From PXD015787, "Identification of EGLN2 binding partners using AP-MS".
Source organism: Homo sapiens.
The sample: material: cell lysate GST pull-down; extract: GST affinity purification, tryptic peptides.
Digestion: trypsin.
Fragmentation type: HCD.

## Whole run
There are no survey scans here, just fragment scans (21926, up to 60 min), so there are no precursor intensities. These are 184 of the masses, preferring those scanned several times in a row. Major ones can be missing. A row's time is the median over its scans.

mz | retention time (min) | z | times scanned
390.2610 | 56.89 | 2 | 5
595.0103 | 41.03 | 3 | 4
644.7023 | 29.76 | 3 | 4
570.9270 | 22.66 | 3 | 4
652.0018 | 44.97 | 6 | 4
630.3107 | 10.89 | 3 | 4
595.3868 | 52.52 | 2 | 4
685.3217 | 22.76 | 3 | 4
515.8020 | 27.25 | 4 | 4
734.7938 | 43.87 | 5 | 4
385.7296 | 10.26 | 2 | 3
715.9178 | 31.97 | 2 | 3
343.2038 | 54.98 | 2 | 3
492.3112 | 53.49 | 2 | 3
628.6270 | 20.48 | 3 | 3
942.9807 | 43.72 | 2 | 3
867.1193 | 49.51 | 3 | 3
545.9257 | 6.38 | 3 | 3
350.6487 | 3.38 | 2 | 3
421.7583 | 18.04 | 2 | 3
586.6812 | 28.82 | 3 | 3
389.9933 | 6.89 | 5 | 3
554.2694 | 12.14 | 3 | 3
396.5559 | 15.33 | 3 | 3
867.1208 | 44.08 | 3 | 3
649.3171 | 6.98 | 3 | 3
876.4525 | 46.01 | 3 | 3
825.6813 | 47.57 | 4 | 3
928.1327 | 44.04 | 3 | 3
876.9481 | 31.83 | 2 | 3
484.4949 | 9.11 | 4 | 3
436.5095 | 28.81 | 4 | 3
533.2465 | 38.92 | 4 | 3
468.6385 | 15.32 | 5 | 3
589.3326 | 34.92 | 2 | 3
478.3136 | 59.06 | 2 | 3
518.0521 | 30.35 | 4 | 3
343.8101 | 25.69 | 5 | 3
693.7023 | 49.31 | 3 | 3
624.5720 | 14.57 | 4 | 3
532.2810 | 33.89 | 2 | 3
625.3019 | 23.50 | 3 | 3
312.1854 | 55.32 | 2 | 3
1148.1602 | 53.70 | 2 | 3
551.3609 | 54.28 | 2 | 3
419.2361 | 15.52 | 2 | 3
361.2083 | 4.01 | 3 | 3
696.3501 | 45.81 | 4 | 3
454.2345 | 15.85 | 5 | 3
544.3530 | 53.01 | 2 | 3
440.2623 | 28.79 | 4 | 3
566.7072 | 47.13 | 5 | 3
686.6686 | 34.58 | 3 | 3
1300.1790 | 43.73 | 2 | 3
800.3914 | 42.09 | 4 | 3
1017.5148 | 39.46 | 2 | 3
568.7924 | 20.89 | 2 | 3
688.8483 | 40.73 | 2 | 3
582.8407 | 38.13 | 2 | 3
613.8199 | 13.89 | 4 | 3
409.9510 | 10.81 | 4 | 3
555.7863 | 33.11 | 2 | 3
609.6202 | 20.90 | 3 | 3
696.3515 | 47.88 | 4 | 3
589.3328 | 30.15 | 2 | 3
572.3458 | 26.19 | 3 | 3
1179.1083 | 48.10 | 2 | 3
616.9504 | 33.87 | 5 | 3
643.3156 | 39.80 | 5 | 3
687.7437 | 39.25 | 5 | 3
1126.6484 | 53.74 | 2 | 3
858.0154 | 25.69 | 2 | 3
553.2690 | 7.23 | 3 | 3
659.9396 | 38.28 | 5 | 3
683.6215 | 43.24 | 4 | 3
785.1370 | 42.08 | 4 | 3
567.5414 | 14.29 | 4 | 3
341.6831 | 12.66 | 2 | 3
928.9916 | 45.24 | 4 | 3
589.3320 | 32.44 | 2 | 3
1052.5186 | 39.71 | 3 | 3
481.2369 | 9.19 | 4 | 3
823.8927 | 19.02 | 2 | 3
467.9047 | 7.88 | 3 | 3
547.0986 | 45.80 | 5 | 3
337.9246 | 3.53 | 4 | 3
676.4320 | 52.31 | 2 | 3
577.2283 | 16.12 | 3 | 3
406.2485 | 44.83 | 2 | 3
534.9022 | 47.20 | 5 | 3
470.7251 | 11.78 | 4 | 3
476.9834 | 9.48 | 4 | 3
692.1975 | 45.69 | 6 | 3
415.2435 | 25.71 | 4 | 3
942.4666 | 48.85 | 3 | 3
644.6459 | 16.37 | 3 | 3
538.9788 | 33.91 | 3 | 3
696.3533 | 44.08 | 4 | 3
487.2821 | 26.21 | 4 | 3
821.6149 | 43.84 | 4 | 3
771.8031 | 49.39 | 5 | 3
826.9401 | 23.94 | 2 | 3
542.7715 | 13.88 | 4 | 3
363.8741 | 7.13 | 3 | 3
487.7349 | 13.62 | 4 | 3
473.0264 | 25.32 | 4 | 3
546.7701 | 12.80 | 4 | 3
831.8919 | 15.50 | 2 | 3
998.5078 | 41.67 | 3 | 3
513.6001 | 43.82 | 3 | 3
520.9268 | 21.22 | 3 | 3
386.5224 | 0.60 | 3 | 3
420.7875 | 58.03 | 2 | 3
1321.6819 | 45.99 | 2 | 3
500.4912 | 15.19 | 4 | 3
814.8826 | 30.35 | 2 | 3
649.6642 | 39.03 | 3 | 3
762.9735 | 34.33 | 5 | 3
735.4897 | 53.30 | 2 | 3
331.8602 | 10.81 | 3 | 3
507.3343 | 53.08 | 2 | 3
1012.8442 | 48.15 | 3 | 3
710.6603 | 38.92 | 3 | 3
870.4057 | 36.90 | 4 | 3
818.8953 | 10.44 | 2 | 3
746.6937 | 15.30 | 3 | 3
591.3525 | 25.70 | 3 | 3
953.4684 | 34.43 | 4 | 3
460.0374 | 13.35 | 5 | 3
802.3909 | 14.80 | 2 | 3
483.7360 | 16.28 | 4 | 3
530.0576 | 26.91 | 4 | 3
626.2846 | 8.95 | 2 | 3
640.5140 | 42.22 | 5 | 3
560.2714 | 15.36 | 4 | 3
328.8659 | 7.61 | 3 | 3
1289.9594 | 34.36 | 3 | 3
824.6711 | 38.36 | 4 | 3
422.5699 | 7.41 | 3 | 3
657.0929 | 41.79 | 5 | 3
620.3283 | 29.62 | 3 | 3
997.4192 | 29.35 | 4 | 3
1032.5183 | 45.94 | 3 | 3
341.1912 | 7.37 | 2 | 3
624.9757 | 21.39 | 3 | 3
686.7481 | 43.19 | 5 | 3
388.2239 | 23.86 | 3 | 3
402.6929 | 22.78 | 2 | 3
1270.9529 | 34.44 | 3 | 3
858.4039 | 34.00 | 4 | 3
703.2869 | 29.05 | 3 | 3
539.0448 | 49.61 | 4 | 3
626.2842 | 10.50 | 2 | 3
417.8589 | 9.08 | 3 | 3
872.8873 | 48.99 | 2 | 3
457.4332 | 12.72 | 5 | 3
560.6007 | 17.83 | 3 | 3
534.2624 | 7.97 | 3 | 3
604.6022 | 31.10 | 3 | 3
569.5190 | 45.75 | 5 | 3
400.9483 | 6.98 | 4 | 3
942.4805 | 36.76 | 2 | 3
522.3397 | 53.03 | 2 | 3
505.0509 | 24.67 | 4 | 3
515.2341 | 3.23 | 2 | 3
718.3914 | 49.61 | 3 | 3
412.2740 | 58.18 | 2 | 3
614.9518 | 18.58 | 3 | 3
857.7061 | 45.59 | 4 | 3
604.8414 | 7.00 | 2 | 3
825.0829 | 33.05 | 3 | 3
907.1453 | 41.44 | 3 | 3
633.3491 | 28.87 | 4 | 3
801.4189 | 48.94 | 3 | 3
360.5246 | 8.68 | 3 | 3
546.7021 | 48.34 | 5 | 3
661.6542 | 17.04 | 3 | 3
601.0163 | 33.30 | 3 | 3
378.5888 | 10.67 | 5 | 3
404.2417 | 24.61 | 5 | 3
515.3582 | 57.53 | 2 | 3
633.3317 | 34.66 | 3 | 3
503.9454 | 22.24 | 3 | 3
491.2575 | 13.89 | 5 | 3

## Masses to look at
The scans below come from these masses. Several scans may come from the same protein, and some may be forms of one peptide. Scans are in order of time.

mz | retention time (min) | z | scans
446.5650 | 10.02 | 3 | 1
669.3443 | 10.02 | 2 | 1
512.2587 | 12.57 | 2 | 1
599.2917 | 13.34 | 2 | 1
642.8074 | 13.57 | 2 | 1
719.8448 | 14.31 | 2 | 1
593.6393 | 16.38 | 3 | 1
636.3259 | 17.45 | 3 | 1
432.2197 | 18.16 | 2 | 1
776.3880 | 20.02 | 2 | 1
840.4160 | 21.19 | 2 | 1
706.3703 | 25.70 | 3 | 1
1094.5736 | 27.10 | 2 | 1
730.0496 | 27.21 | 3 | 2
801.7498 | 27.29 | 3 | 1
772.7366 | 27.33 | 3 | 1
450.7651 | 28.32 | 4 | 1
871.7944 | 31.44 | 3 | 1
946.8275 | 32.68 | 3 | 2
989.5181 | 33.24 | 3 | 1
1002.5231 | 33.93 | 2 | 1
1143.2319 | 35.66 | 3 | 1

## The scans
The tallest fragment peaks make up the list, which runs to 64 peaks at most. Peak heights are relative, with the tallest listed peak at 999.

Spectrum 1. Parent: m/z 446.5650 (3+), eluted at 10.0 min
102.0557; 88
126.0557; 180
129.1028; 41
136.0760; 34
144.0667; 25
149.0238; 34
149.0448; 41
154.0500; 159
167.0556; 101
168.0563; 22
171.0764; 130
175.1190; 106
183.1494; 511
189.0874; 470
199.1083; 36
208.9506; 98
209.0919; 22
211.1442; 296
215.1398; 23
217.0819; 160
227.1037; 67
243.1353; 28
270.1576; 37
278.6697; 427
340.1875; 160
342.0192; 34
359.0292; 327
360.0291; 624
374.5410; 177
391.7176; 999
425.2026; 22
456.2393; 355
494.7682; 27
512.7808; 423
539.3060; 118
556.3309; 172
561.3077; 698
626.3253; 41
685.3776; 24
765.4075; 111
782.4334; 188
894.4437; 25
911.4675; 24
Peptide: SEPLEPEPGRAR
Confidence in the match: 0.99
Other candidates: none
Protein: Prolyl hydroxylase EGLN2 (EGLN2, Q96KS0)
Labelled peaks: 391.7176 [y7++], 561.3077 [y10++], 183.1494 [internal-PL-CO], 189.0874 [a2], 278.6697 [y5++], 512.7808 [y9++], 456.2393 [y8++], 211.1442 [internal-PL], 782.4334 [y7], 374.5410 [y10+++], 556.3309 [y5], 340.1875 [internal-EPL], 217.0819 [b2], 539.3060 [y5-NH3], 765.4075 [y7-NH3], 175.1190 [y1], 102.0557 [imm E], 227.1037 [internal-EP], 270.1576 [y5-NH3++], 199.1083 [internal-EP-CO], 243.1353 [internal-LE], 894.4437 [y8-NH3], 685.3776 [y6], 911.4675 [y8], 215.1398 [internal-LE-CO], 209.0919 [internal-EP-H2O]

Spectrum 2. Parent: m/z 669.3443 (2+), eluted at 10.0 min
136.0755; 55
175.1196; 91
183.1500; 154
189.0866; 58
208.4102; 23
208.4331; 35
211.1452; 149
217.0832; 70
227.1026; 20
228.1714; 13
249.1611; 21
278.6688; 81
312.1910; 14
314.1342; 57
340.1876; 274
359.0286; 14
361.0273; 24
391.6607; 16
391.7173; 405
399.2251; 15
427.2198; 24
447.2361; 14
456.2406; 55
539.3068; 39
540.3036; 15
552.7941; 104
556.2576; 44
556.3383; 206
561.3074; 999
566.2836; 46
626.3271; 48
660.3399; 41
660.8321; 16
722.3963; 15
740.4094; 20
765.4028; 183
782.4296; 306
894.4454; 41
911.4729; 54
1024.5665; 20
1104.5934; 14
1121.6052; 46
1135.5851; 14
Same neutral mass as scan 1, at another charge and at about the same time. The peaks in common include scan 1's b2, y1, y5, y7, y7++, y8, y8++ and y10++.
Peptide: SEPLEPEPGRAR
Confidence in the match: 0.99
Other candidates: none
Protein: Prolyl hydroxylase EGLN2 (EGLN2, Q96KS0)
Labelled peaks: 561.3074 [y10++], 391.7173 [y7++], 782.4296 [y7], 340.1876 [internal-EPL], 556.3383 [y5], 765.4028 [y7-NH3], 183.1500 [internal-PL-CO], 211.1452 [internal-PL], 552.7941 [y10-NH3++], 175.1196 [y1], 217.0832 [b2], 189.0866 [a2], 314.1342 [b3], 456.2406 [y8++], 911.4729 [y8], 1121.6052 [y10], 566.2836 [internal-PLEPE], 556.2576 [b5], 894.4454 [y8-NH3], 660.3399 [parent-H2O++], 539.3068 [y5-NH3], 427.2198 [b4], 227.1026 [internal-EP], 1024.5665 [y9], 660.8321 [parent-NH3++], 399.2251 [a4], 447.2361 [y8-H2O++], 1104.5934 [y10-NH3]

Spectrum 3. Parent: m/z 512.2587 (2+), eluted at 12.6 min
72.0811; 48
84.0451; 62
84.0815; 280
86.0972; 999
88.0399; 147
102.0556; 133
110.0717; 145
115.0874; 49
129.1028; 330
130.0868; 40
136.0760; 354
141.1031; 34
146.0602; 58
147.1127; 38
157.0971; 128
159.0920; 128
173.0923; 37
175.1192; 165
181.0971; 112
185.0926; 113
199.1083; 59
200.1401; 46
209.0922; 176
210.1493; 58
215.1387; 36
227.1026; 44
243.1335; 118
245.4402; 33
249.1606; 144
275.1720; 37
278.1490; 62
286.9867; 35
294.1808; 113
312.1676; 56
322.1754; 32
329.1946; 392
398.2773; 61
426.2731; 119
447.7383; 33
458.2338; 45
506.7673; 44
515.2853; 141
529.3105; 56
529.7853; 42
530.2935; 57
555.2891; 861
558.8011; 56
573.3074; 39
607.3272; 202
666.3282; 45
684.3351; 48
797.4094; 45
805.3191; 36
Peptide: EPLEPEPGR
Confidence in the match: 0.99
Other candidates: none
Protein: Prolyl hydroxylase EGLN2 (EGLN2, Q96KS0)
Labelled peaks: 86.0972 [imm L/I], 555.2891 [y5], 329.1946 [y3], 209.0922 [b2-H2O], 175.1192 [y1], 102.0556 [a1], 243.1335 [internal-LE], 278.1490 [y5++], 84.0451 [imm E-H2O], 199.1083 [a2], 312.1676 [y3-NH3], 684.3351 [y6], 458.2338 [y4], 666.3282 [y6-H2O], 797.4094 [y7], 227.1026 [b2], 215.1387 [internal-LE-CO], 447.7383 [y8++], 322.1754 [b3-H2O]

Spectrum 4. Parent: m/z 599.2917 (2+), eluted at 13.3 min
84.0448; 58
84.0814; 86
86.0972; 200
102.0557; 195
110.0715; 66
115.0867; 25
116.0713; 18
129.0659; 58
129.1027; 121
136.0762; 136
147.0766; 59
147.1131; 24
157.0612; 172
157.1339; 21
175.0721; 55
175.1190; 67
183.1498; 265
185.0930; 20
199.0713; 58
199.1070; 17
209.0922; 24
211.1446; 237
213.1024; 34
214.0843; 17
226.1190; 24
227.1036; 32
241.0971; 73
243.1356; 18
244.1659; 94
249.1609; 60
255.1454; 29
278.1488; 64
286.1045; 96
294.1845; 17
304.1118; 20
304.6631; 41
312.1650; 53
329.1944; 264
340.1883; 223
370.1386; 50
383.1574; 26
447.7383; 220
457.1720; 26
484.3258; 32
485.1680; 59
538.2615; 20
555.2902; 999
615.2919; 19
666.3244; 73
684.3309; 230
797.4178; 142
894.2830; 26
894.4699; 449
Compared with scan 3, the neutral mass is about 174.07 Da heavier. Shared peaks include scan 3's y1, y3, y5, y5++, y6, y7 and y8++.
Peptide: SSEPLEPEPGR
Confidence in the match: 0.99
Other candidates: none
Protein: Prolyl hydroxylase EGLN2 (EGLN2, Q96KS0)
Labelled peaks: 555.2902 [y5], 894.4699 [y8], 183.1498 [internal-PL-CO], 329.1944 [y3], 211.1446 [internal-PL], 684.3309 [y6], 340.1883 [internal-EPL], 447.7383 [y8++], 86.0972 [imm L/I], 102.0557 [imm E], 157.0612 [b2-H2O], 797.4178 [y7], 286.1045 [b3-H2O], 666.3244 [y6-H2O], 175.1190 [y1], 278.1488 [y5++], 147.0766 [a2], 84.0448 [imm E-H2O], 175.0721 [b2], 312.1650 [y3-NH3], 227.1036 [internal-EP], 383.1574 [b4-H2O], 209.0922 [internal-EP-H2O], 304.1118 [b3], 538.2615 [y5-NH3], 243.1356 [internal-LE], 199.1070 [internal-EP-CO]

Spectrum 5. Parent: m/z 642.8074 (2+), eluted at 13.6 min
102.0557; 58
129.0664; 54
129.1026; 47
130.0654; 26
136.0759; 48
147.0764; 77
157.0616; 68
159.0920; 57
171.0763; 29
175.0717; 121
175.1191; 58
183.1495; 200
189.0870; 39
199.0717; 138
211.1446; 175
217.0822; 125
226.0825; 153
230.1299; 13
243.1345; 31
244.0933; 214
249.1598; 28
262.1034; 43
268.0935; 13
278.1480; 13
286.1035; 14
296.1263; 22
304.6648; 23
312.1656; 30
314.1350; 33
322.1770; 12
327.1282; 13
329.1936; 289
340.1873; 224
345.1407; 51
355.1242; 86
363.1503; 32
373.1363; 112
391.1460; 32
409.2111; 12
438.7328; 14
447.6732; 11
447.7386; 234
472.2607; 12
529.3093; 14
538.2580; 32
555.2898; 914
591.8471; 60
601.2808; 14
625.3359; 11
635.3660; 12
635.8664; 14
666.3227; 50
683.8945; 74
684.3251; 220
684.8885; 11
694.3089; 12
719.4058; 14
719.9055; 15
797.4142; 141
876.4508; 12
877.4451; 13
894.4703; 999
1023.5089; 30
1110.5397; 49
Relative to scan 4, this peptide measures about 87.03 Da heavier. Recurring here: scan 4's b2, y1, y3, y5, y6, y7, y8 and y8++. Shifted by that mass: that scan's b3 to 391.1460 (b4 here).
Peptide: SSSEPLEPEPGR
Confidence in the match: 0.99
Other candidates: none
Protein: Prolyl hydroxylase EGLN2 (EGLN2, Q96KS0)
Labelled peaks: 894.4703 [y8], 555.2898 [y5], 329.1936 [y3], 447.7386 [y8++], 340.1873 [internal-EPL], 684.3251 [y6], 244.0933 [b3-H2O], 183.1495 [internal-PL-CO], 211.1446 [internal-PL], 797.4142 [y7], 199.0717 [internal-SE-H2O], 217.0822 [internal-SE], 175.0717 [b2], 373.1363 [b4-H2O], 147.0764 [a2], 157.0616 [b2-H2O], 175.1191 [y1], 102.0557 [imm E], 666.3227 [y6-H2O], 1110.5397 [y10], 262.1034 [b3], 189.0870 [internal-SE-CO], 314.1350 [internal-SEP], 391.1460 [b4], 363.1503 [a4], 538.2580 [y5-NH3], 243.1345 [internal-LE], 312.1656 [y3-NH3], 1023.5089 [y9], 296.1263 [internal-SEP-H2O], 438.7328 [y8-H2O++], 601.2808 [b6], 877.4451 [y8-NH3], 322.1770 [internal-EPL-H2O], 876.4508 [y8-H2O]

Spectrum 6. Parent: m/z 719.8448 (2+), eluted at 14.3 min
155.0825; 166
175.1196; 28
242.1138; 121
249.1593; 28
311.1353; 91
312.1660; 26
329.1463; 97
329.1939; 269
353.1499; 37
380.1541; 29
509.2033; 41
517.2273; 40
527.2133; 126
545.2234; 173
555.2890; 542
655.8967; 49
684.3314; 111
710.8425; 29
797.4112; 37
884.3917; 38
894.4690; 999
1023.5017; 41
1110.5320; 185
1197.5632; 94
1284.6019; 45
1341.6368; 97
Against scan 5, the neutral mass is about 154.07 Da heavier. The peaks in common include that scan's y1, y3, y5, y6, y7, y8, y9 and y10. Moved by the same mass: that scan's b2 to 329.1463 (b4 here), b4 to 545.2234 (b6 here).
Peptide: PGSSSEPLEPEPGR
Confidence in the match: 0.99
Other candidates: none
Protein: Prolyl hydroxylase EGLN2 (EGLN2, Q96KS0)
Labelled peaks: 894.4690 [y8], 555.2890 [y5], 329.1939 [y3], 1110.5320 [y10], 545.2234 [b6], 155.0825 [b2], 527.2133 [b6-H2O], 242.1138 [b3], 684.3314 [y6], 1341.6368 [y13], 329.1463 [b4], 1197.5632 [y11], 311.1353 [b4-H2O], 1284.6019 [y12], 1023.5017 [y9], 517.2273 [a6], 884.3917 [b9], 797.4112 [y7], 710.8425 [parent-H2O++], 175.1196 [y1], 312.1660 [y3-NH3]

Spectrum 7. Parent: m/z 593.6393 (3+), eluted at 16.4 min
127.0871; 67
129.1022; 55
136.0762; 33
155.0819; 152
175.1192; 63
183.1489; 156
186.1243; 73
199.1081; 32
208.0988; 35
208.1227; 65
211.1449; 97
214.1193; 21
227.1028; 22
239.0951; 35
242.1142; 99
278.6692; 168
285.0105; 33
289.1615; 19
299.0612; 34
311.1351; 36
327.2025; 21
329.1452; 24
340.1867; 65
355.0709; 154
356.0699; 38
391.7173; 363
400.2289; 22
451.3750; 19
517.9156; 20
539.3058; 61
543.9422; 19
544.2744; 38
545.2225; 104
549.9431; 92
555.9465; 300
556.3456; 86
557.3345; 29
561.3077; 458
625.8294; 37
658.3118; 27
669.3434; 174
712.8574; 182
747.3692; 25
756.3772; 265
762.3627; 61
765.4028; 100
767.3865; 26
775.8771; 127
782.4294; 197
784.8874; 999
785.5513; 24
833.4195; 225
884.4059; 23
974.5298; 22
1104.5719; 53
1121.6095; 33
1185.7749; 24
Compared with scan 2, this peptide measures about 441.22 Da heavier. The peaks in common include that scan's y1, y7, y7++, y10 and y10++. Moved by the same mass: scan 2's b2 to 658.3118 (b7 here).
Peptide: LPGSSSEPLEPEPGRAR
Confidence in the match: 0.99
Other candidates: none
Protein: Prolyl hydroxylase EGLN2 (EGLN2, Q96KS0)
Labelled peaks: 784.8874 [y15++], 561.3077 [y10++], 391.7173 [y7++], 555.9465 [y16+++], 756.3772 [y14++], 833.4195 [y16++], 782.4294 [y7], 712.8574 [y13++], 669.3434 [y12++], 278.6692 [y5++], 183.1489 [a2], 155.0819 [internal-PG], 775.8771 [y15-H2O++], 545.2225 [internal-PGSSSE], 765.4028 [y7-NH3], 242.1142 [internal-PGS], 211.1449 [b2], 127.0871 [internal-PG-CO], 340.1867 [internal-EPL], 175.1192 [y1], 539.3058 [y5-NH3], 1104.5719 [y10-NH3], 625.8294 [y11++], 1121.6095 [y10], 199.1081 [internal-EP-CO], 658.3118 [b7], 767.3865 [b15++], 747.3692 [y14-H2O++], 329.1452 [internal-PGSS], 227.1028 [internal-EP]

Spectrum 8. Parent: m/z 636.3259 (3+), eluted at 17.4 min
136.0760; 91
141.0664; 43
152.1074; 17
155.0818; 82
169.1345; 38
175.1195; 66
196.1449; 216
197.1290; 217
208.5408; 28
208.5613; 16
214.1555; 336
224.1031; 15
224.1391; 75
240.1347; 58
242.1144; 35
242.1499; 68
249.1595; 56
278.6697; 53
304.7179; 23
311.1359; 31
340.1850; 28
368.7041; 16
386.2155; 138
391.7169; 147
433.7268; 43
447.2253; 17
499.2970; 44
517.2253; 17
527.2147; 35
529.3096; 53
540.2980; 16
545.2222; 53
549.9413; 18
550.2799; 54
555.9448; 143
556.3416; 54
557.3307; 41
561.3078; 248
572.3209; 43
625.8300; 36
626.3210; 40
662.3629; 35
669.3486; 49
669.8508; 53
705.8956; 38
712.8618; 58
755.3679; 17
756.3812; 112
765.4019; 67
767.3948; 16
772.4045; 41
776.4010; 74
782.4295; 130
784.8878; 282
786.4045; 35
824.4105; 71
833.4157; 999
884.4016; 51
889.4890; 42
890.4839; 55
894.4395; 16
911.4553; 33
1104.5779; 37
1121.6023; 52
Against scan 7, the neutral mass is about 128.06 Da heavier. Recurring here: that scan's y10++, y11++, y12++, y13++, y14++, y15++, y16++ and y16+++.
Peptide: QLPGSSSEPLEPEPGRAR
Confidence in the match: 0.99
Other candidates: none
Protein: Prolyl hydroxylase EGLN2 (EGLN2, Q96KS0)
Labelled peaks: 833.4157 [y16++], 214.1555 [a2], 784.8878 [y15++], 561.3078 [y10++], 391.7169 [y7++], 555.9448 [y16+++], 782.4295 [y7], 756.3812 [y14++], 155.0818 [internal-PG], 224.1391 [b2-H2O], 824.4105 [y16-H2O++], 242.1499 [b2], 765.4019 [y7-NH3], 175.1195 [y1], 712.8618 [y13++], 669.8508 [y12++ isotope], 278.6697 [y5++], 545.2222 [internal-PGSSSE], 1121.6023 [y10], 669.3486 [y12++], 1104.5779 [y10-NH3], 625.8300 [y11++], 242.1144 [internal-PGS], 340.1850 [internal-EPL], 894.4395 [y8-NH3], 224.1031 [internal-PGS-H2O]

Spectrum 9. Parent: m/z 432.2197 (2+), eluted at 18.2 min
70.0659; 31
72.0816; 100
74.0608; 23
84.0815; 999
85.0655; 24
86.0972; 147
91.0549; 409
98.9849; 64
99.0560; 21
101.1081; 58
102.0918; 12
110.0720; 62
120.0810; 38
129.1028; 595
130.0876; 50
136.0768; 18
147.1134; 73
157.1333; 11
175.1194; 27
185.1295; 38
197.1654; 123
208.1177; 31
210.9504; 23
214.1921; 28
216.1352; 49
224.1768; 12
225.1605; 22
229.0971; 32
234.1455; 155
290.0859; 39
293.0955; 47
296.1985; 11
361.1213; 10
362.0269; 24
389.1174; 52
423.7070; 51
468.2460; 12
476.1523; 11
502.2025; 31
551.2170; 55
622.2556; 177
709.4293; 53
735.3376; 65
Peptide: KLADC(cam)EK
Confidence in the match: 0.50
Other candidates: KIADC(cam)EK - 0.50
Mass alone cannot separate the I and L versions.
Protein: Protein ZNF767 (ZNF767P, Q75MW2) (or a close relative)
Labelled peaks for the first candidate: 84.0815 [imm K-NH3], 129.1028 [y1-H2O], 622.2556 [y5], 86.0972 [imm L/I], 147.1134 [y1], 735.3376 [y6], 101.1081 [a1], 551.2170 [y4], 423.7070 [parent-NH3++], 130.0876 [y1-NH3], 214.1921 [a2], 225.1605 [b2-NH3], 224.1768 [b2-H2O], 296.1985 [b3-NH3]

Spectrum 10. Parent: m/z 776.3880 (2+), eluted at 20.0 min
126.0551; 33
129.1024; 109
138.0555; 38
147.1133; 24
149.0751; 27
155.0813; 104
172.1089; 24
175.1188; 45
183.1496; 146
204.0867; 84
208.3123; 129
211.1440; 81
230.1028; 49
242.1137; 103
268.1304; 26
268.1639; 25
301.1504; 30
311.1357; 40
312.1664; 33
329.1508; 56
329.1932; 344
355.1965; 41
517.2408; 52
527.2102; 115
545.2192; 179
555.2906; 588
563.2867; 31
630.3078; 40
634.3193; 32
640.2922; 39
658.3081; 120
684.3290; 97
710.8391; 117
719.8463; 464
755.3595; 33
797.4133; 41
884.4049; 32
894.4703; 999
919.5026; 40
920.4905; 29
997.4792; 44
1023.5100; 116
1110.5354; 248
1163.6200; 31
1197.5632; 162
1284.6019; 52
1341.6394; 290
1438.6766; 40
Against scan 6, the neutral mass is about 113.09 Da heavier. Shared peaks include that scan's y6, y7, y8, y9, y10, y11, y12 and y13. Moved by the same mass: that scan's b2 to 268.1639 (b3 here), b3 to 355.1965 (b4 here), b6 to 658.3081 (b7 here), b9 to 997.4792 (b10 here).
Peptide: LPGSSSEPLEPEPGR
Confidence in the match: 0.99
Other candidates: none
Protein: Prolyl hydroxylase EGLN2 (EGLN2, Q96KS0)
Labelled peaks: 894.4703 [y8], 555.2906 [y5], 719.8463 [y14++], 329.1932 [y3], 1341.6394 [y13], 1110.5354 [y10], 545.2192 [internal-PGSSSE], 1197.5632 [y11], 183.1496 [a2], 658.3081 [b7], 710.8391 [y14-H2O++], 1023.5100 [y9], 155.0813 [internal-PG], 242.1137 [internal-PGS], 684.3290 [y6], 211.1440 [b2], 1284.6019 [y12], 175.1188 [y1], 997.4792 [b10], 355.1965 [b4], 797.4133 [y7], 1438.6766 [y14], 630.3078 [a7], 640.2922 [b7-H2O], 755.3595 [b8], 312.1664 [y3-NH3], 268.1639 [b3]

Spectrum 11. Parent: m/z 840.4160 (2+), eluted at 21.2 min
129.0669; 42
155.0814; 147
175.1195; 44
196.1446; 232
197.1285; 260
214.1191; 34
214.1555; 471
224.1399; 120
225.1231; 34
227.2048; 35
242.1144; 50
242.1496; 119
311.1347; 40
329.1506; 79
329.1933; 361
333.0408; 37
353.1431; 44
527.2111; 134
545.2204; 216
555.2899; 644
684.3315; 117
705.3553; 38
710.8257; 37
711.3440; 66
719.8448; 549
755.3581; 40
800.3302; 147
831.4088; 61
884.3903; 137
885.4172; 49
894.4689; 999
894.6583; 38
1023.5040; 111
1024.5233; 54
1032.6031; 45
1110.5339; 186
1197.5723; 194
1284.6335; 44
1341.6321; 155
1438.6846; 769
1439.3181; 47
Relative to scan 10, this peptide measures about 128.06 Da heavier. The peaks in common include that scan's y6, y8, y9, y10, y11, y13, y14 and y14++.
Peptide: QLPGSSSEPLEPEPGR
Confidence in the match: 0.99
Other candidates: none
Protein: Prolyl hydroxylase EGLN2 (EGLN2, Q96KS0)
Labelled peaks: 894.4689 [y8], 1438.6846 [y14], 555.2899 [y5], 719.8448 [y14++], 214.1555 [a2], 329.1933 [y3], 545.2204 [internal-PGSSSE], 1197.5723 [y11], 1110.5339 [y10], 1341.6321 [y13], 155.0814 [internal-PG], 224.1399 [b2-H2O], 242.1496 [b2], 684.3315 [y6], 1023.5040 [y9], 831.4088 [parent-H2O++], 242.1144 [internal-PGS], 175.1195 [y1], 225.1231 [b2-NH3]

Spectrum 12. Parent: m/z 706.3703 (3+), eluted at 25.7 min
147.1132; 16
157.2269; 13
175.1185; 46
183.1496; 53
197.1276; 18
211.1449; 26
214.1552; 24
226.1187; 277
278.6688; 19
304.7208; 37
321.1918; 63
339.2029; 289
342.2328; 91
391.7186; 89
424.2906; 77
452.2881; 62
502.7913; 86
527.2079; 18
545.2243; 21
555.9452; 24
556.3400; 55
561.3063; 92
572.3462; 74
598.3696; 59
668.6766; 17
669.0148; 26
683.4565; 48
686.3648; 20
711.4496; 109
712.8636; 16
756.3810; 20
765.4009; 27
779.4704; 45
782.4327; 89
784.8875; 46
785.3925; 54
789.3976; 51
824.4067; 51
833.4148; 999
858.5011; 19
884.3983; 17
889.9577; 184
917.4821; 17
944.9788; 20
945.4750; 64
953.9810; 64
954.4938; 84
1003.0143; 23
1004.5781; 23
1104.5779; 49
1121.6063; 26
Against scan 8, this peptide measures about 210.13 Da heavier. Shared peaks include scan 8's y7, y7++, y10, y10++, y13++, y14++, y15++ and y16++. Moved by the same mass: scan 8's b2 to 452.2881 (b4 here).
Peptide: LPQLPGSSSEPLEPEPGRAR
Confidence in the match: 0.99
Other candidates: none
Protein: Prolyl hydroxylase EGLN2 (EGLN2, Q96KS0)
Labelled peaks: 833.4148 [y16++], 339.2029 [b3], 226.1187 [internal-PQ], 889.9577 [y17++], 561.3063 [y10++], 391.7186 [y7++], 782.4327 [y7], 424.2906 [a4], 945.4750 [y18-NH3++], 953.9810 [y18++], 321.1918 [b3-H2O], 452.2881 [b4], 556.3400 [y5], 785.3925 [y15++ isotope], 183.1496 [a2], 824.4067 [y16-H2O++], 1104.5779 [y10-NH3], 784.8875 [y15++], 175.1185 [y1], 765.4009 [y7-NH3], 1121.6063 [y10], 669.0148 [y19+++ isotope], 211.1449 [b2], 545.2243 [internal-PGSSSE], 944.9788 [y18-H2O++], 756.3810 [y14++], 278.6688 [y5++], 668.6766 [y19+++], 712.8636 [y13++]

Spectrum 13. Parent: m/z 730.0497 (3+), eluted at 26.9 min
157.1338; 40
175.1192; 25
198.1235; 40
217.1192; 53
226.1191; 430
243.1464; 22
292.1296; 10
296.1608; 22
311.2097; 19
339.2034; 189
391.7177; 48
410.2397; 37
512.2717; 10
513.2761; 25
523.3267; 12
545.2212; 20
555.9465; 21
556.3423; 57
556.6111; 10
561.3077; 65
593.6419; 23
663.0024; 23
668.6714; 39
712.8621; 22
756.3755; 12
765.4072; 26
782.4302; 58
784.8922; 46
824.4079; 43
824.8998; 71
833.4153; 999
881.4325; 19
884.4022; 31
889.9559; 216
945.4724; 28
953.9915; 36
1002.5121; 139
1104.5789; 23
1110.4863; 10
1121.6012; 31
Against scan 12, the neutral mass is about 71.04 Da heavier. Shared peaks include that scan's y10, y10++, y13++, y14++, y15++, y16++, y17++ and y18++. Moved by the same mass: scan 12's b3 to 410.2397 (b4 here), b4 to 523.3267 (b5 here).
Peptide: ALPQLPGSSSEPLEPEPGRAR
Confidence in the match: 0.99
Other candidates: none
Protein: Prolyl hydroxylase EGLN2 (EGLN2, Q96KS0)
Labelled peaks: 833.4153 [y16++], 226.1191 [internal-PQ], 889.9559 [y17++], 339.2034 [internal-LPQ], 1002.5121 [y19++], 824.8998 [y16-NH3++], 561.3077 [y10++], 782.4302 [y7], 391.7177 [y7++], 784.8922 [y15++], 824.4079 [y16-H2O++], 157.1338 [a2], 198.1235 [internal-PQ-CO], 410.2397 [b4], 953.9915 [y18++], 1121.6012 [y10], 945.4724 [y18-NH3++], 765.4072 [y7-NH3], 175.1192 [y1], 1104.5789 [y10-NH3], 712.8621 [y13++], 545.2212 [internal-PGSSSE], 881.4325 [y17-NH3++], 756.3755 [y14++], 523.3267 [b5]

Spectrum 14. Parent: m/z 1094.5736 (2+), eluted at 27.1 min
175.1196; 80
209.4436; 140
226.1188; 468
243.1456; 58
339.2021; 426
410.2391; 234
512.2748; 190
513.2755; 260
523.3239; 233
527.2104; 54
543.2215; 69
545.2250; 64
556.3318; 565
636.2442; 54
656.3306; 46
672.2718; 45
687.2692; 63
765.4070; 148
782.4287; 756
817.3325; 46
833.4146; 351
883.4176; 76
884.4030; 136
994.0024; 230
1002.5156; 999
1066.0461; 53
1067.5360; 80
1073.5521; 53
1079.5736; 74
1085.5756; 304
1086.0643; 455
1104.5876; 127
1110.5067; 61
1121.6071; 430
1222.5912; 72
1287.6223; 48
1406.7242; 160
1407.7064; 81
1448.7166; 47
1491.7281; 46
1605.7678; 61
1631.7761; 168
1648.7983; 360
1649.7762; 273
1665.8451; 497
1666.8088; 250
Same neutral mass as scan 13, at another charge and at about the same time. Recurring here: that scan's b4, b5, y1, y7, y10, y16++ and y19++.
Peptide: ALPQLPGSSSEPLEPEPGRAR
Confidence in the match: 0.90
Other candidates: none
Protein: Prolyl hydroxylase EGLN2 (EGLN2, Q96KS0)
Labelled peaks: 1002.5156 [y19++], 782.4287 [y7], 556.3318 [y5], 226.1188 [internal-PQ], 1086.0643 [parent-NH3++], 1121.6071 [y10], 339.2021 [internal-LPQ], 1648.7983 [y16-NH3], 833.4146 [y16++], 1085.5756 [parent-H2O++], 410.2391 [b4], 523.3239 [b5], 994.0024 [y19-NH3++], 1406.7242 [b14], 765.4070 [y7-NH3], 1104.5876 [y10-NH3], 1407.7064 [y13-NH3], 175.1196 [y1], 1067.5360 [b11], 545.2250 [internal-PGSSSE]

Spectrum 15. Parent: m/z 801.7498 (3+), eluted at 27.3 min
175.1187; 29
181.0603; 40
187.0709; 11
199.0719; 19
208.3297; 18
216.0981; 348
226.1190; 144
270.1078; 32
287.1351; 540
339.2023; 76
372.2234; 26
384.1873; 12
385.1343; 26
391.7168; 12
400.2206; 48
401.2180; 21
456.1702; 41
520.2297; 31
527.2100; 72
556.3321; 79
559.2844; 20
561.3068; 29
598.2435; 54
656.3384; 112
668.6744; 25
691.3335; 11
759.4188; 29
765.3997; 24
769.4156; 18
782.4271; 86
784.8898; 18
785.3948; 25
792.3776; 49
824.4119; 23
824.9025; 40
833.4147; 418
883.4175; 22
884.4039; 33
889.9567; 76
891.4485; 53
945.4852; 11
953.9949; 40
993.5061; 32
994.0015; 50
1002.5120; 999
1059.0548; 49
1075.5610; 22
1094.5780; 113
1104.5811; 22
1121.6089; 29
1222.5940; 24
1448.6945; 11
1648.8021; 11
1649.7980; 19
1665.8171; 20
Relative to scan 14, the neutral mass is about 215.09 Da heavier. Shared peaks include scan 14's y1, y5, y7, y10, y16++ and y19++.
Peptide: SQALPQLPGSSSEPLEPEPGRAR
Confidence in the match: 0.99
Other candidates: none
Protein: Prolyl hydroxylase EGLN2 (EGLN2, Q96KS0)
Labelled peaks: 1002.5120 [y19++], 287.1351 [b3], 833.4147 [y16++], 216.0981 [b2], 226.1190 [internal-PQ], 1094.5780 [y21++], 782.4271 [y7], 556.3321 [y5], 889.9567 [y17++], 339.2023 [internal-LPQ], 994.0015 [y19-NH3++], 1059.0548 [y20++], 400.2206 [b4], 824.9025 [y16-NH3++], 993.5061 [y19-H2O++], 270.1078 [b3-NH3], 175.1187 [y1], 1121.6089 [y10], 561.3068 [y10++], 372.2234 [a4], 785.3948 [y15++ isotope], 765.3997 [y7-NH3], 824.4119 [y16-H2O++], 1104.5811 [y10-NH3], 1665.8171 [y16], 1649.7980 [y16-NH3 isotope], 199.0719 [b2-NH3], 784.8898 [y15++], 391.7168 [y7++], 1648.8021 [y16-NH3]

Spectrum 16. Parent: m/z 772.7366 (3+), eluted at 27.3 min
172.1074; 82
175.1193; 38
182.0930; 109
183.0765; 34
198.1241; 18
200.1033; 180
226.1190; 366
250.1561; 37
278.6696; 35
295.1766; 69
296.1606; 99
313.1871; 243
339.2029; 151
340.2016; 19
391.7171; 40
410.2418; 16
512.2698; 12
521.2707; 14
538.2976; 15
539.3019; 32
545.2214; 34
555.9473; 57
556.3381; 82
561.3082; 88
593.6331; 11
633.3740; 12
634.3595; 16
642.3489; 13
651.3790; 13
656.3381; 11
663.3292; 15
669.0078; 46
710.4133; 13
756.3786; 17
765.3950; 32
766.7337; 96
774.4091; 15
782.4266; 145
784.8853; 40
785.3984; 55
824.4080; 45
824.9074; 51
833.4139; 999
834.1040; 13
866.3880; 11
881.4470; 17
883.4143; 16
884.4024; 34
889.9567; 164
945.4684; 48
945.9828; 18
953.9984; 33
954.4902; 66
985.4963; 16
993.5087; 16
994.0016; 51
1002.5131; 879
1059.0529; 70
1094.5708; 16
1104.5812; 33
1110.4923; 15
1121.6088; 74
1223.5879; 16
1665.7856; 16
Relative to scan 15, this peptide measures about 87.04 Da lighter. Shared peaks include scan 15's y10, y10++, y15++, y16++, y17++, y19++, y20++ and y21++. Shifted by that mass: scan 15's b4 to 313.1871 (b3 here).
Peptide: QALPQLPGSSSEPLEPEPGRAR
Confidence in the match: 0.99
Other candidates: none
Protein: Prolyl hydroxylase EGLN2 (EGLN2, Q96KS0)
Labelled peaks: 833.4139 [y16++], 1002.5131 [y19++], 226.1190 [internal-PQ], 313.1871 [b3], 200.1033 [b2], 889.9567 [y17++], 339.2029 [internal-LPQ], 782.4266 [y7], 182.0930 [b2-H2O], 296.1606 [b3-NH3], 766.7337 [parent-H2O+++], 561.3082 [y10++], 556.3381 [y5], 172.1074 [a2], 1121.6088 [y10], 1059.0529 [y20++], 295.1766 [b3-H2O], 994.0016 [y19-NH3++], 824.9074 [y16-NH3++], 945.4684 [y18-NH3++], 824.4080 [y16-H2O++], 391.7171 [y7++], 784.8853 [y15++], 175.1193 [y1], 278.6696 [y5++], 183.0765 [b2-NH3], 545.2214 [internal-PGSSSE], 1104.5812 [y10-NH3], 765.3950 [y7-NH3], 539.3019 [y5-NH3], 198.1241 [internal-PQ-CO], 756.3786 [y14++], 881.4470 [y17-NH3++], 634.3595 [b6-NH3], 993.5087 [y19-H2O++], 1094.5708 [y21++], 410.2418 [b4], 538.2976 [b5], 521.2707 [b5-NH3], 651.3790 [b6], 633.3740 [b6-H2O]

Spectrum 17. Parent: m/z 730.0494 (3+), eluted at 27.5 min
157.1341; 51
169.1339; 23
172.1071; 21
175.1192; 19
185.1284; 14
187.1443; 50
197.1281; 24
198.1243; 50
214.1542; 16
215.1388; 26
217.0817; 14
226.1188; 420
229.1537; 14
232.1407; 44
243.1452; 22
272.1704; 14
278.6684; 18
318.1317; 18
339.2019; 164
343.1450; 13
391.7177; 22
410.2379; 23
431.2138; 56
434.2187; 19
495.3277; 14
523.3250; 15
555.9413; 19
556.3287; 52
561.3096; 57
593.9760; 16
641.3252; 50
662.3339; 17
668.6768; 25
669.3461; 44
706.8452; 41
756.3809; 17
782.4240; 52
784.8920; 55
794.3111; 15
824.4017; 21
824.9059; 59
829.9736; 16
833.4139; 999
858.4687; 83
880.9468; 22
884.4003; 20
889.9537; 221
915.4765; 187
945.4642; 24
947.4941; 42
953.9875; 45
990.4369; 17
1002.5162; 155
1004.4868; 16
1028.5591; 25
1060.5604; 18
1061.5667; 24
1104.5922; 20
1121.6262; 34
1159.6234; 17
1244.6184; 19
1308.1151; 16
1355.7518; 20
Same precursor as scan 13. Recurring here: that scan's y10, y10++, y14++, y15++, y16++, y17++, y18++ and y19++.
Peptide: ALPQLPGSSSEPLEPEPGRAR
Confidence in the match: 0.99
Other candidates: none
Protein: Prolyl hydroxylase EGLN2 (EGLN2, Q96KS0)
Labelled peaks: 833.4139 [y16++], 226.1188 [internal-PQ], 889.9537 [y17++], 339.2019 [internal-LPQ], 1002.5162 [y19++], 824.9059 [y16-NH3++], 561.3096 [y10++], 784.8920 [y15++], 556.3287 [y5], 782.4240 [y7], 157.1341 [a2], 198.1243 [internal-PQ-CO], 953.9875 [y18++], 669.3461 [y12++], 1121.6262 [y10], 668.6768 [y19+++], 945.4642 [y18-NH3++], 410.2379 [b4], 880.9468 [y17-H2O++], 391.7177 [y7++], 824.4017 [y16-H2O++], 1104.5922 [y10-NH3], 175.1192 [y1], 278.6684 [y5++], 756.3809 [y14++], 523.3250 [b5], 495.3277 [a5], 217.0817 [internal-SE], 185.1284 [b2]

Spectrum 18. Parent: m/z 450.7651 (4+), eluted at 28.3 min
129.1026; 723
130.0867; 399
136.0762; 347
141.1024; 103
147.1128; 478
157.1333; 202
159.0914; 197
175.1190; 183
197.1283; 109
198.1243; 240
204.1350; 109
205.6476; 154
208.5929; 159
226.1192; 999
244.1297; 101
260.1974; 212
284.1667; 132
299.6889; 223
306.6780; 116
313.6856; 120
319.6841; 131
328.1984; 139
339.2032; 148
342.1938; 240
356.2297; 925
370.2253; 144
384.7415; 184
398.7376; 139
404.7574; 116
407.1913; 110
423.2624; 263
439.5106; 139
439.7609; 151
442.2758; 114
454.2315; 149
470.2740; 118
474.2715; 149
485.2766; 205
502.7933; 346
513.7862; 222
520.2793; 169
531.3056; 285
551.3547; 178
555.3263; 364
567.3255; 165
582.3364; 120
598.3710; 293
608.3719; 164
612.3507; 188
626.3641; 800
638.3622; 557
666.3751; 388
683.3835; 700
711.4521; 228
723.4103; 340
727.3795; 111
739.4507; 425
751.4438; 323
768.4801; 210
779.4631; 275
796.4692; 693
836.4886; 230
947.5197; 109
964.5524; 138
Peptide: ELKPSQLLWFQLLGK
Confidence in the match: 0.85
Other candidates: none
Protein: Protein C3orf33 (C3orf33, Q6P1S2)
Labelled peaks: 129.1026 [y1-H2O], 683.3835 [b6], 796.4692 [b7], 147.1128 [y1], 130.0867 [y1-NH3], 555.3263 [b5], 502.7933 [y8++], 779.4631 [y13++], 342.1938 [b6++], 159.0914 [imm W], 398.7376 [b7++], 204.1350 [y2]

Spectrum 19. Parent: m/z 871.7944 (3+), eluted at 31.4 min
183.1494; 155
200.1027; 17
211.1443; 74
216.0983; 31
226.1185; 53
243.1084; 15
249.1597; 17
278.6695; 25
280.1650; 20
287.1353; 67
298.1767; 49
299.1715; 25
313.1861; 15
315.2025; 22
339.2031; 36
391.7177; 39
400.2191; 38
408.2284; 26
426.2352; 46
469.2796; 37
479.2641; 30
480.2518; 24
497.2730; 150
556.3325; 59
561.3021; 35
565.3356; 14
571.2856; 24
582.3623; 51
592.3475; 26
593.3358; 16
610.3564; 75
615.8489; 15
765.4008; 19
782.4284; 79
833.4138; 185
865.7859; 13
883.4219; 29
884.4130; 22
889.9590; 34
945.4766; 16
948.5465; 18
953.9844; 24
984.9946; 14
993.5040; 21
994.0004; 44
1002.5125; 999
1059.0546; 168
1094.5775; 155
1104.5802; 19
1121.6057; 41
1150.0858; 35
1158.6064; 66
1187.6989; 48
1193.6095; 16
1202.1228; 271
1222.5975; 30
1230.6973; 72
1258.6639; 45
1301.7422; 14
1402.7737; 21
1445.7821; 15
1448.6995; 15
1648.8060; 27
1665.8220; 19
Compared with scan 15, this peptide measures about 210.13 Da heavier. Shared peaks include that scan's y10, y10++, y16, y16++, y17++, y19++, y20++ and y21++. Moved by the same mass: that scan's b2 to 426.2352 (b4 here), b3 to 497.2730 (b5 here), b4 to 610.3564 (b6 here).
Peptide: PLSQALPQLPGSSSEPLEPEPGRAR
Confidence in the match: 0.99
Other candidates: none
Protein: Prolyl hydroxylase EGLN2 (EGLN2, Q96KS0)
Labelled peaks: 1002.5125 [y19++], 1202.1228 [y23++], 833.4138 [y16++], 1059.0546 [y20++], 183.1494 [a2], 1094.5775 [y21++], 497.2730 [b5], 782.4284 [y7], 610.3564 [b6], 211.1443 [b2], 287.1353 [internal-SQA], 1158.6064 [y22++], 556.3325 [y5], 226.1185 [internal-PQ], 582.3623 [a6], 298.1767 [b3], 426.2352 [b4], 1258.6639 [y24++], 994.0004 [y19-NH3++], 1121.6057 [y10], 391.7177 [y7++], 400.2191 [internal-LSQA], 469.2796 [a5], 339.2031 [internal-LPQ], 1150.0858 [y22-NH3++], 561.3021 [y10++], 889.9590 [y17++], 216.0983 [internal-SQ], 479.2641 [b5-H2O], 1648.8060 [y16-NH3], 592.3475 [b6-H2O], 408.2284 [b4-H2O], 278.6695 [y5++], 953.9844 [y18++], 993.5040 [y19-H2O++], 280.1650 [b3-H2O], 1665.8220 [y16], 765.4008 [y7-NH3], 1104.5802 [y10-NH3], 948.5465 [b9], 200.1027 [internal-QA], 945.4766 [y18-NH3++], 1193.6095 [y23-NH3++], 593.3358 [b6-NH3], 313.1861 [internal-QAL], 865.7859 [parent-H2O+++]

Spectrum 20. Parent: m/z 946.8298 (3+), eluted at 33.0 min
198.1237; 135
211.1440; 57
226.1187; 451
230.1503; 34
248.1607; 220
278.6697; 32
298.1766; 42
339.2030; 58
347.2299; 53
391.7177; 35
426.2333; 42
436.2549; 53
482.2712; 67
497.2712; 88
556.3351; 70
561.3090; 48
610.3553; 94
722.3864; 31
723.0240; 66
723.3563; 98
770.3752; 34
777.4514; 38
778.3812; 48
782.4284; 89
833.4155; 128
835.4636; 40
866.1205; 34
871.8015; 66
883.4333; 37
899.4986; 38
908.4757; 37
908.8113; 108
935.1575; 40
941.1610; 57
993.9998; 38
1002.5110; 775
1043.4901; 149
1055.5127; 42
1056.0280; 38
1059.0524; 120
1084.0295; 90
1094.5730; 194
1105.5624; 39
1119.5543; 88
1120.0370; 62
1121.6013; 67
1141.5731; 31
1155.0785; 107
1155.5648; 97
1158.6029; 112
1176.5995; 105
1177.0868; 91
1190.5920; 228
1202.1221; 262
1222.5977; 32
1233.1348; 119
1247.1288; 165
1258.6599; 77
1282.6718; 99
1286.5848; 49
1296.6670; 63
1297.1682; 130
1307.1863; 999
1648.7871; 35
Compared with scan 19, the neutral mass is about 225.11 Da heavier. The peaks in common include that scan's y10++, y16++, y19++, y20++, y21++, y22++, y23++ and y24++. Moved by the same mass: that scan's b2 to 436.2549 (b4 here), b5 to 722.3864 (b7 here), b6 to 835.4636 (b8 here).
Peptide: PQPLSQALPQLPGSSSEPLEPEPGRAR
Confidence in the match: 0.90
Other candidates: none
Protein: Prolyl hydroxylase EGLN2 (EGLN2, Q96KS0)
Labelled peaks: 1307.1863 [y25++], 1002.5110 [y19++], 226.1187 [b2], 1202.1221 [y23++], 1094.5730 [y21++], 198.1237 [a2], 1297.1682 [b25++], 833.4155 [y16++], 1059.0524 [y20++], 1158.6029 [y22++], 610.3553 [internal-PLSQAL], 782.4284 [y7], 497.2712 [internal-PLSQA], 1258.6599 [y24++], 556.3351 [y5], 1121.6013 [y10], 339.2030 [internal-QPL], 211.1440 [internal-PL], 941.1610 [parent-NH3+++], 436.2549 [b4], 561.3090 [y10++], 426.2333 [internal-QPLS], 298.1766 [internal-PLS], 835.4636 [b8], 993.9998 [y19-NH3++], 1648.7871 [y16-NH3], 391.7177 [y7++], 278.6697 [y5++], 722.3864 [b7]

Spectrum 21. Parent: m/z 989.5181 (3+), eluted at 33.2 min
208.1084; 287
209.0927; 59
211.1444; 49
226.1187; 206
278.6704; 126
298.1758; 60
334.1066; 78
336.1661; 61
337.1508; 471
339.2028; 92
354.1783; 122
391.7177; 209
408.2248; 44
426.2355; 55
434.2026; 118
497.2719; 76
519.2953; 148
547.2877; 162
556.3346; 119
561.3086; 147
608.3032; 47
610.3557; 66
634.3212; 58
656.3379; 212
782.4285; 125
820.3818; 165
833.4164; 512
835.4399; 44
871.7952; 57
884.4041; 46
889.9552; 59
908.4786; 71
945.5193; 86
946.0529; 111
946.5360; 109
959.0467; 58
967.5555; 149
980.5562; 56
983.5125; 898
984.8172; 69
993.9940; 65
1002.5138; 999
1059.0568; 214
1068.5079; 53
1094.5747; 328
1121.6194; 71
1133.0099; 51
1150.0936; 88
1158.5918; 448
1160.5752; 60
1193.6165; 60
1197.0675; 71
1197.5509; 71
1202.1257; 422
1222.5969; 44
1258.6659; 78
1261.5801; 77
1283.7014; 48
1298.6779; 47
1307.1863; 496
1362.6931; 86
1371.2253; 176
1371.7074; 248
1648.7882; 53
Relative to scan 20, this peptide measures about 128.06 Da heavier. The peaks in common include that scan's y16++, y19++, y20++, y21++, y22++, y23++, y24++ and y25++. Moved by the same mass: that scan's b2 to 354.1783 (b3 here).
Peptide: QPQPLSQALPQLPGSSSEPLEPEPGRAR
Confidence in the match: 0.90
Other candidates: none
Protein: Prolyl hydroxylase EGLN2 (EGLN2, Q96KS0)
Labelled peaks: 1002.5138 [y19++], 983.5125 [parent-H2O+++], 833.4164 [y16++], 1307.1863 [y25++], 337.1508 [b3-NH3], 1158.5918 [y22++], 1202.1257 [y23++], 1094.5747 [y21++], 208.1084 [b2-H2O], 1059.0568 [y20++], 391.7177 [y7++], 226.1187 [b2], 1371.2253 [y26++], 547.2877 [b5-NH3], 561.3086 [y10++], 278.6704 [y5++], 782.4285 [y7], 354.1783 [b3], 556.3346 [y5], 434.2026 [b4-NH3], 339.2028 [internal-QPL], 1150.0936 [y22-NH3++], 945.5193 [b9-H2O], 1362.6931 [y26-NH3++], 1258.6659 [y24++], 497.2719 [internal-PLSQA], 1121.6194 [y10], 610.3557 [internal-PLSQAL], 993.9940 [y19-NH3++], 336.1661 [b3-H2O], 298.1758 [internal-PLS], 1193.6165 [y23-NH3++], 209.0927 [b2-NH3], 889.9552 [y17++], 634.3212 [b6-NH3], 871.7952 [y25+++], 426.2355 [internal-QPLS], 1648.7882 [y16-NH3], 211.1444 [internal-PL], 1283.7014 [b12-H2O], 1298.6779 [y25-NH3++]

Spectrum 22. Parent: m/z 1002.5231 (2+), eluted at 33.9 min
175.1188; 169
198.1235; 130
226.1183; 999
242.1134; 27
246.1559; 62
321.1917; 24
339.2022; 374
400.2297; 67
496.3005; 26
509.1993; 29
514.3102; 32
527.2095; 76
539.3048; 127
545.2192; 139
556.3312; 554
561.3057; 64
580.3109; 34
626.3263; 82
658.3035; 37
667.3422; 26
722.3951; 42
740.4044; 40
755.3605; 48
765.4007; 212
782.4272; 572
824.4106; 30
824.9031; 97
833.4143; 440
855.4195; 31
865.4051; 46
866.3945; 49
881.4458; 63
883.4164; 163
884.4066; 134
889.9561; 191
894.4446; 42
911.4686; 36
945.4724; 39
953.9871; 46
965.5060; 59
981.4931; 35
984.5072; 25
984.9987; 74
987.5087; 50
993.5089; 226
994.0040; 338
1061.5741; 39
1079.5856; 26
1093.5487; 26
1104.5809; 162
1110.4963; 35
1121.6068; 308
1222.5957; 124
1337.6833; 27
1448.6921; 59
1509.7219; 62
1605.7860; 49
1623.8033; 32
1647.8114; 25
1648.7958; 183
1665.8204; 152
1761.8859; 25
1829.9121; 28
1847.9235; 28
Relative to scan 8, the neutral mass is about 97.08 Da heavier. Recurring here: scan 8's y1, y7, y10, y10++ and y16++.
Peptide: PQLPGSSSEPLEPEPGRAR
Confidence in the match: 0.90
Other candidates: none
Protein: Prolyl hydroxylase EGLN2 (EGLN2, Q96KS0)
Labelled peaks: 226.1183 [b2], 782.4272 [y7], 556.3312 [y5], 833.4143 [y16++], 339.2022 [b3], 994.0040 [parent-NH3++], 1121.6068 [y10], 993.5089 [parent-H2O++], 765.4007 [y7-NH3], 889.9561 [y17++], 1648.7958 [y16-NH3], 175.1188 [y1], 883.4164 [b9], 1104.5809 [y10-NH3], 1665.8204 [y16], 545.2192 [internal-PGSSSE], 198.1235 [a2], 539.3048 [y5-NH3], 1222.5957 [b12], 824.9031 [y16-NH3++], 561.3057 [y10++], 881.4458 [y17-NH3++], 246.1559 [y2], 1448.6921 [b14], 866.3945 [b9-NH3], 953.9871 [y18++], 865.4051 [b9-H2O], 894.4446 [y8-NH3], 945.4724 [y18-NH3++], 911.4686 [y8], 580.3109 [b6], 855.4195 [a9], 824.4106 [y16-H2O++], 1829.9121 [b18], 1337.6833 [y12], 242.1134 [internal-PGS], 1093.5487 [b11], 667.3422 [b7], 1761.8859 [y17-NH3], 1647.8114 [y16-H2O], 321.1917 [b3-H2O]

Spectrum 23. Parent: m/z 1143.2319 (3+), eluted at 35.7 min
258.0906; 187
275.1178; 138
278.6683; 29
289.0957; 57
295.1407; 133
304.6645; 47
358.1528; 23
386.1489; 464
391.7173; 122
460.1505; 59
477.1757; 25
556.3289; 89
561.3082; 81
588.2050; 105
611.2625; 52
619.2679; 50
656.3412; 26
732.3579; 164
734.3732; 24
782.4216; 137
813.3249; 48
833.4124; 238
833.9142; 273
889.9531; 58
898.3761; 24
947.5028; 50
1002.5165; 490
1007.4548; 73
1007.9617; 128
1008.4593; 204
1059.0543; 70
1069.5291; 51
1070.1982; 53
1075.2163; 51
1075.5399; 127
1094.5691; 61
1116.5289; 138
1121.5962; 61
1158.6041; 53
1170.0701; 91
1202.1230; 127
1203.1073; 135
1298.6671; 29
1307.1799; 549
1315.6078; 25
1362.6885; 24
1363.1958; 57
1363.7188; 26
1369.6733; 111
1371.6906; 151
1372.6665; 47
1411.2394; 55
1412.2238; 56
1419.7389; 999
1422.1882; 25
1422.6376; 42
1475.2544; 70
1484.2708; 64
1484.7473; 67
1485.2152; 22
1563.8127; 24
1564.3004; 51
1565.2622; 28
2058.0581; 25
Peptide: DSPC(cam)QPQPLSQALPQLPGSSSEPLEPEPGRAR via the M+2 peak
Confidence in the match: 0.90
Other candidates: none
Protein: Prolyl hydroxylase EGLN2 (EGLN2, Q96KS0)
Labelled peaks: 1419.7389 [y27++], 1307.1799 [y25++], 1002.5165 [y19++], 386.1489 [internal-PC(cam)Q], 833.9142 [y16++ isotope], 833.4124 [y16++], 258.0906 [internal-PC(cam)], 782.4216 [y7], 1202.1230 [y23++], 391.7173 [y7++], 588.2050 [b5], 556.3289 [y5], 561.3082 [y10++], 1475.2544 [y28-NH3++], 1059.0543 [y20++], 1094.5691 [y21++], 1121.5962 [y10], 460.1505 [b4], 889.9531 [y17++], 1363.1958 [y26-NH3++ isotope], 289.0957 [internal-C(cam)Q], 1411.2394 [y27-NH3++], 1158.6041 [y22++], 611.2625 [internal-PC(cam)QPQ], 1075.2163 [y30+++], 813.3249 [b7], 1298.6671 [y25-NH3++], 278.6683 [y5++], 1563.8127 [y29++], 1362.6885 [y26-NH3++]

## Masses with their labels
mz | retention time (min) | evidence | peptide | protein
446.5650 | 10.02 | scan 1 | SEPLEPEPGRAR | EGLN2
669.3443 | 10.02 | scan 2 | SEPLEPEPGRAR | EGLN2
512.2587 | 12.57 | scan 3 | EPLEPEPGR | EGLN2
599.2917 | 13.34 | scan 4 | SSEPLEPEPGR | EGLN2
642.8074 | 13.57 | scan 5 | SSSEPLEPEPGR | EGLN2
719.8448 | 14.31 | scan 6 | PGSSSEPLEPEPGR | EGLN2
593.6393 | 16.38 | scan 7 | LPGSSSEPLEPEPGRAR | EGLN2
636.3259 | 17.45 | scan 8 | QLPGSSSEPLEPEPGRAR | EGLN2
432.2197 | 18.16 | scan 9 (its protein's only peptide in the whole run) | KLADC(cam)EK (I or L uncertain) | ZNF767P (or a close relative) (rests on one peptide)
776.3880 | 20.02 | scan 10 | LPGSSSEPLEPEPGR | EGLN2
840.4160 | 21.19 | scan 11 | QLPGSSSEPLEPEPGR | EGLN2
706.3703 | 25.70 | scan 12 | LPQLPGSSSEPLEPEPGRAR | EGLN2
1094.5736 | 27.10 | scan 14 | ALPQLPGSSSEPLEPEPGRAR | EGLN2
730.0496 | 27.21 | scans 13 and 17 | ALPQLPGSSSEPLEPEPGRAR | EGLN2
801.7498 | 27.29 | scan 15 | SQALPQLPGSSSEPLEPEPGRAR | EGLN2
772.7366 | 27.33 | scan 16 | QALPQLPGSSSEPLEPEPGRAR | EGLN2
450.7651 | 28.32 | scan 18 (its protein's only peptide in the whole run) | ELKPSQLLWFQLLGK | C3orf33 (rests on one peptide)
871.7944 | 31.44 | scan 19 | PLSQALPQLPGSSSEPLEPEPGRAR | EGLN2
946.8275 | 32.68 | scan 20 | PQPLSQALPQLPGSSSEPLEPEPGRAR | EGLN2
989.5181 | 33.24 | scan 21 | QPQPLSQALPQLPGSSSEPLEPEPGRAR | EGLN2
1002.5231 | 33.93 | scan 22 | PQLPGSSSEPLEPEPGRAR | EGLN2
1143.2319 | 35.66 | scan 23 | DSPC(cam)QPQPLSQALPQLPGSSSEPLEPEPGRAR via the M+2 peak | EGLN2

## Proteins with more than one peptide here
- Scans 1, 2, 3, 4, 5, 6, 7, 8, 10, 11, 12, 13, 14, 15, 16, 17, 19, 20, 21, 22 and 23: 18 peptides of Prolyl hydroxylase EGLN2 (EGLN2, Q96KS0). These scans cover residues 2-33 of its 407 residues.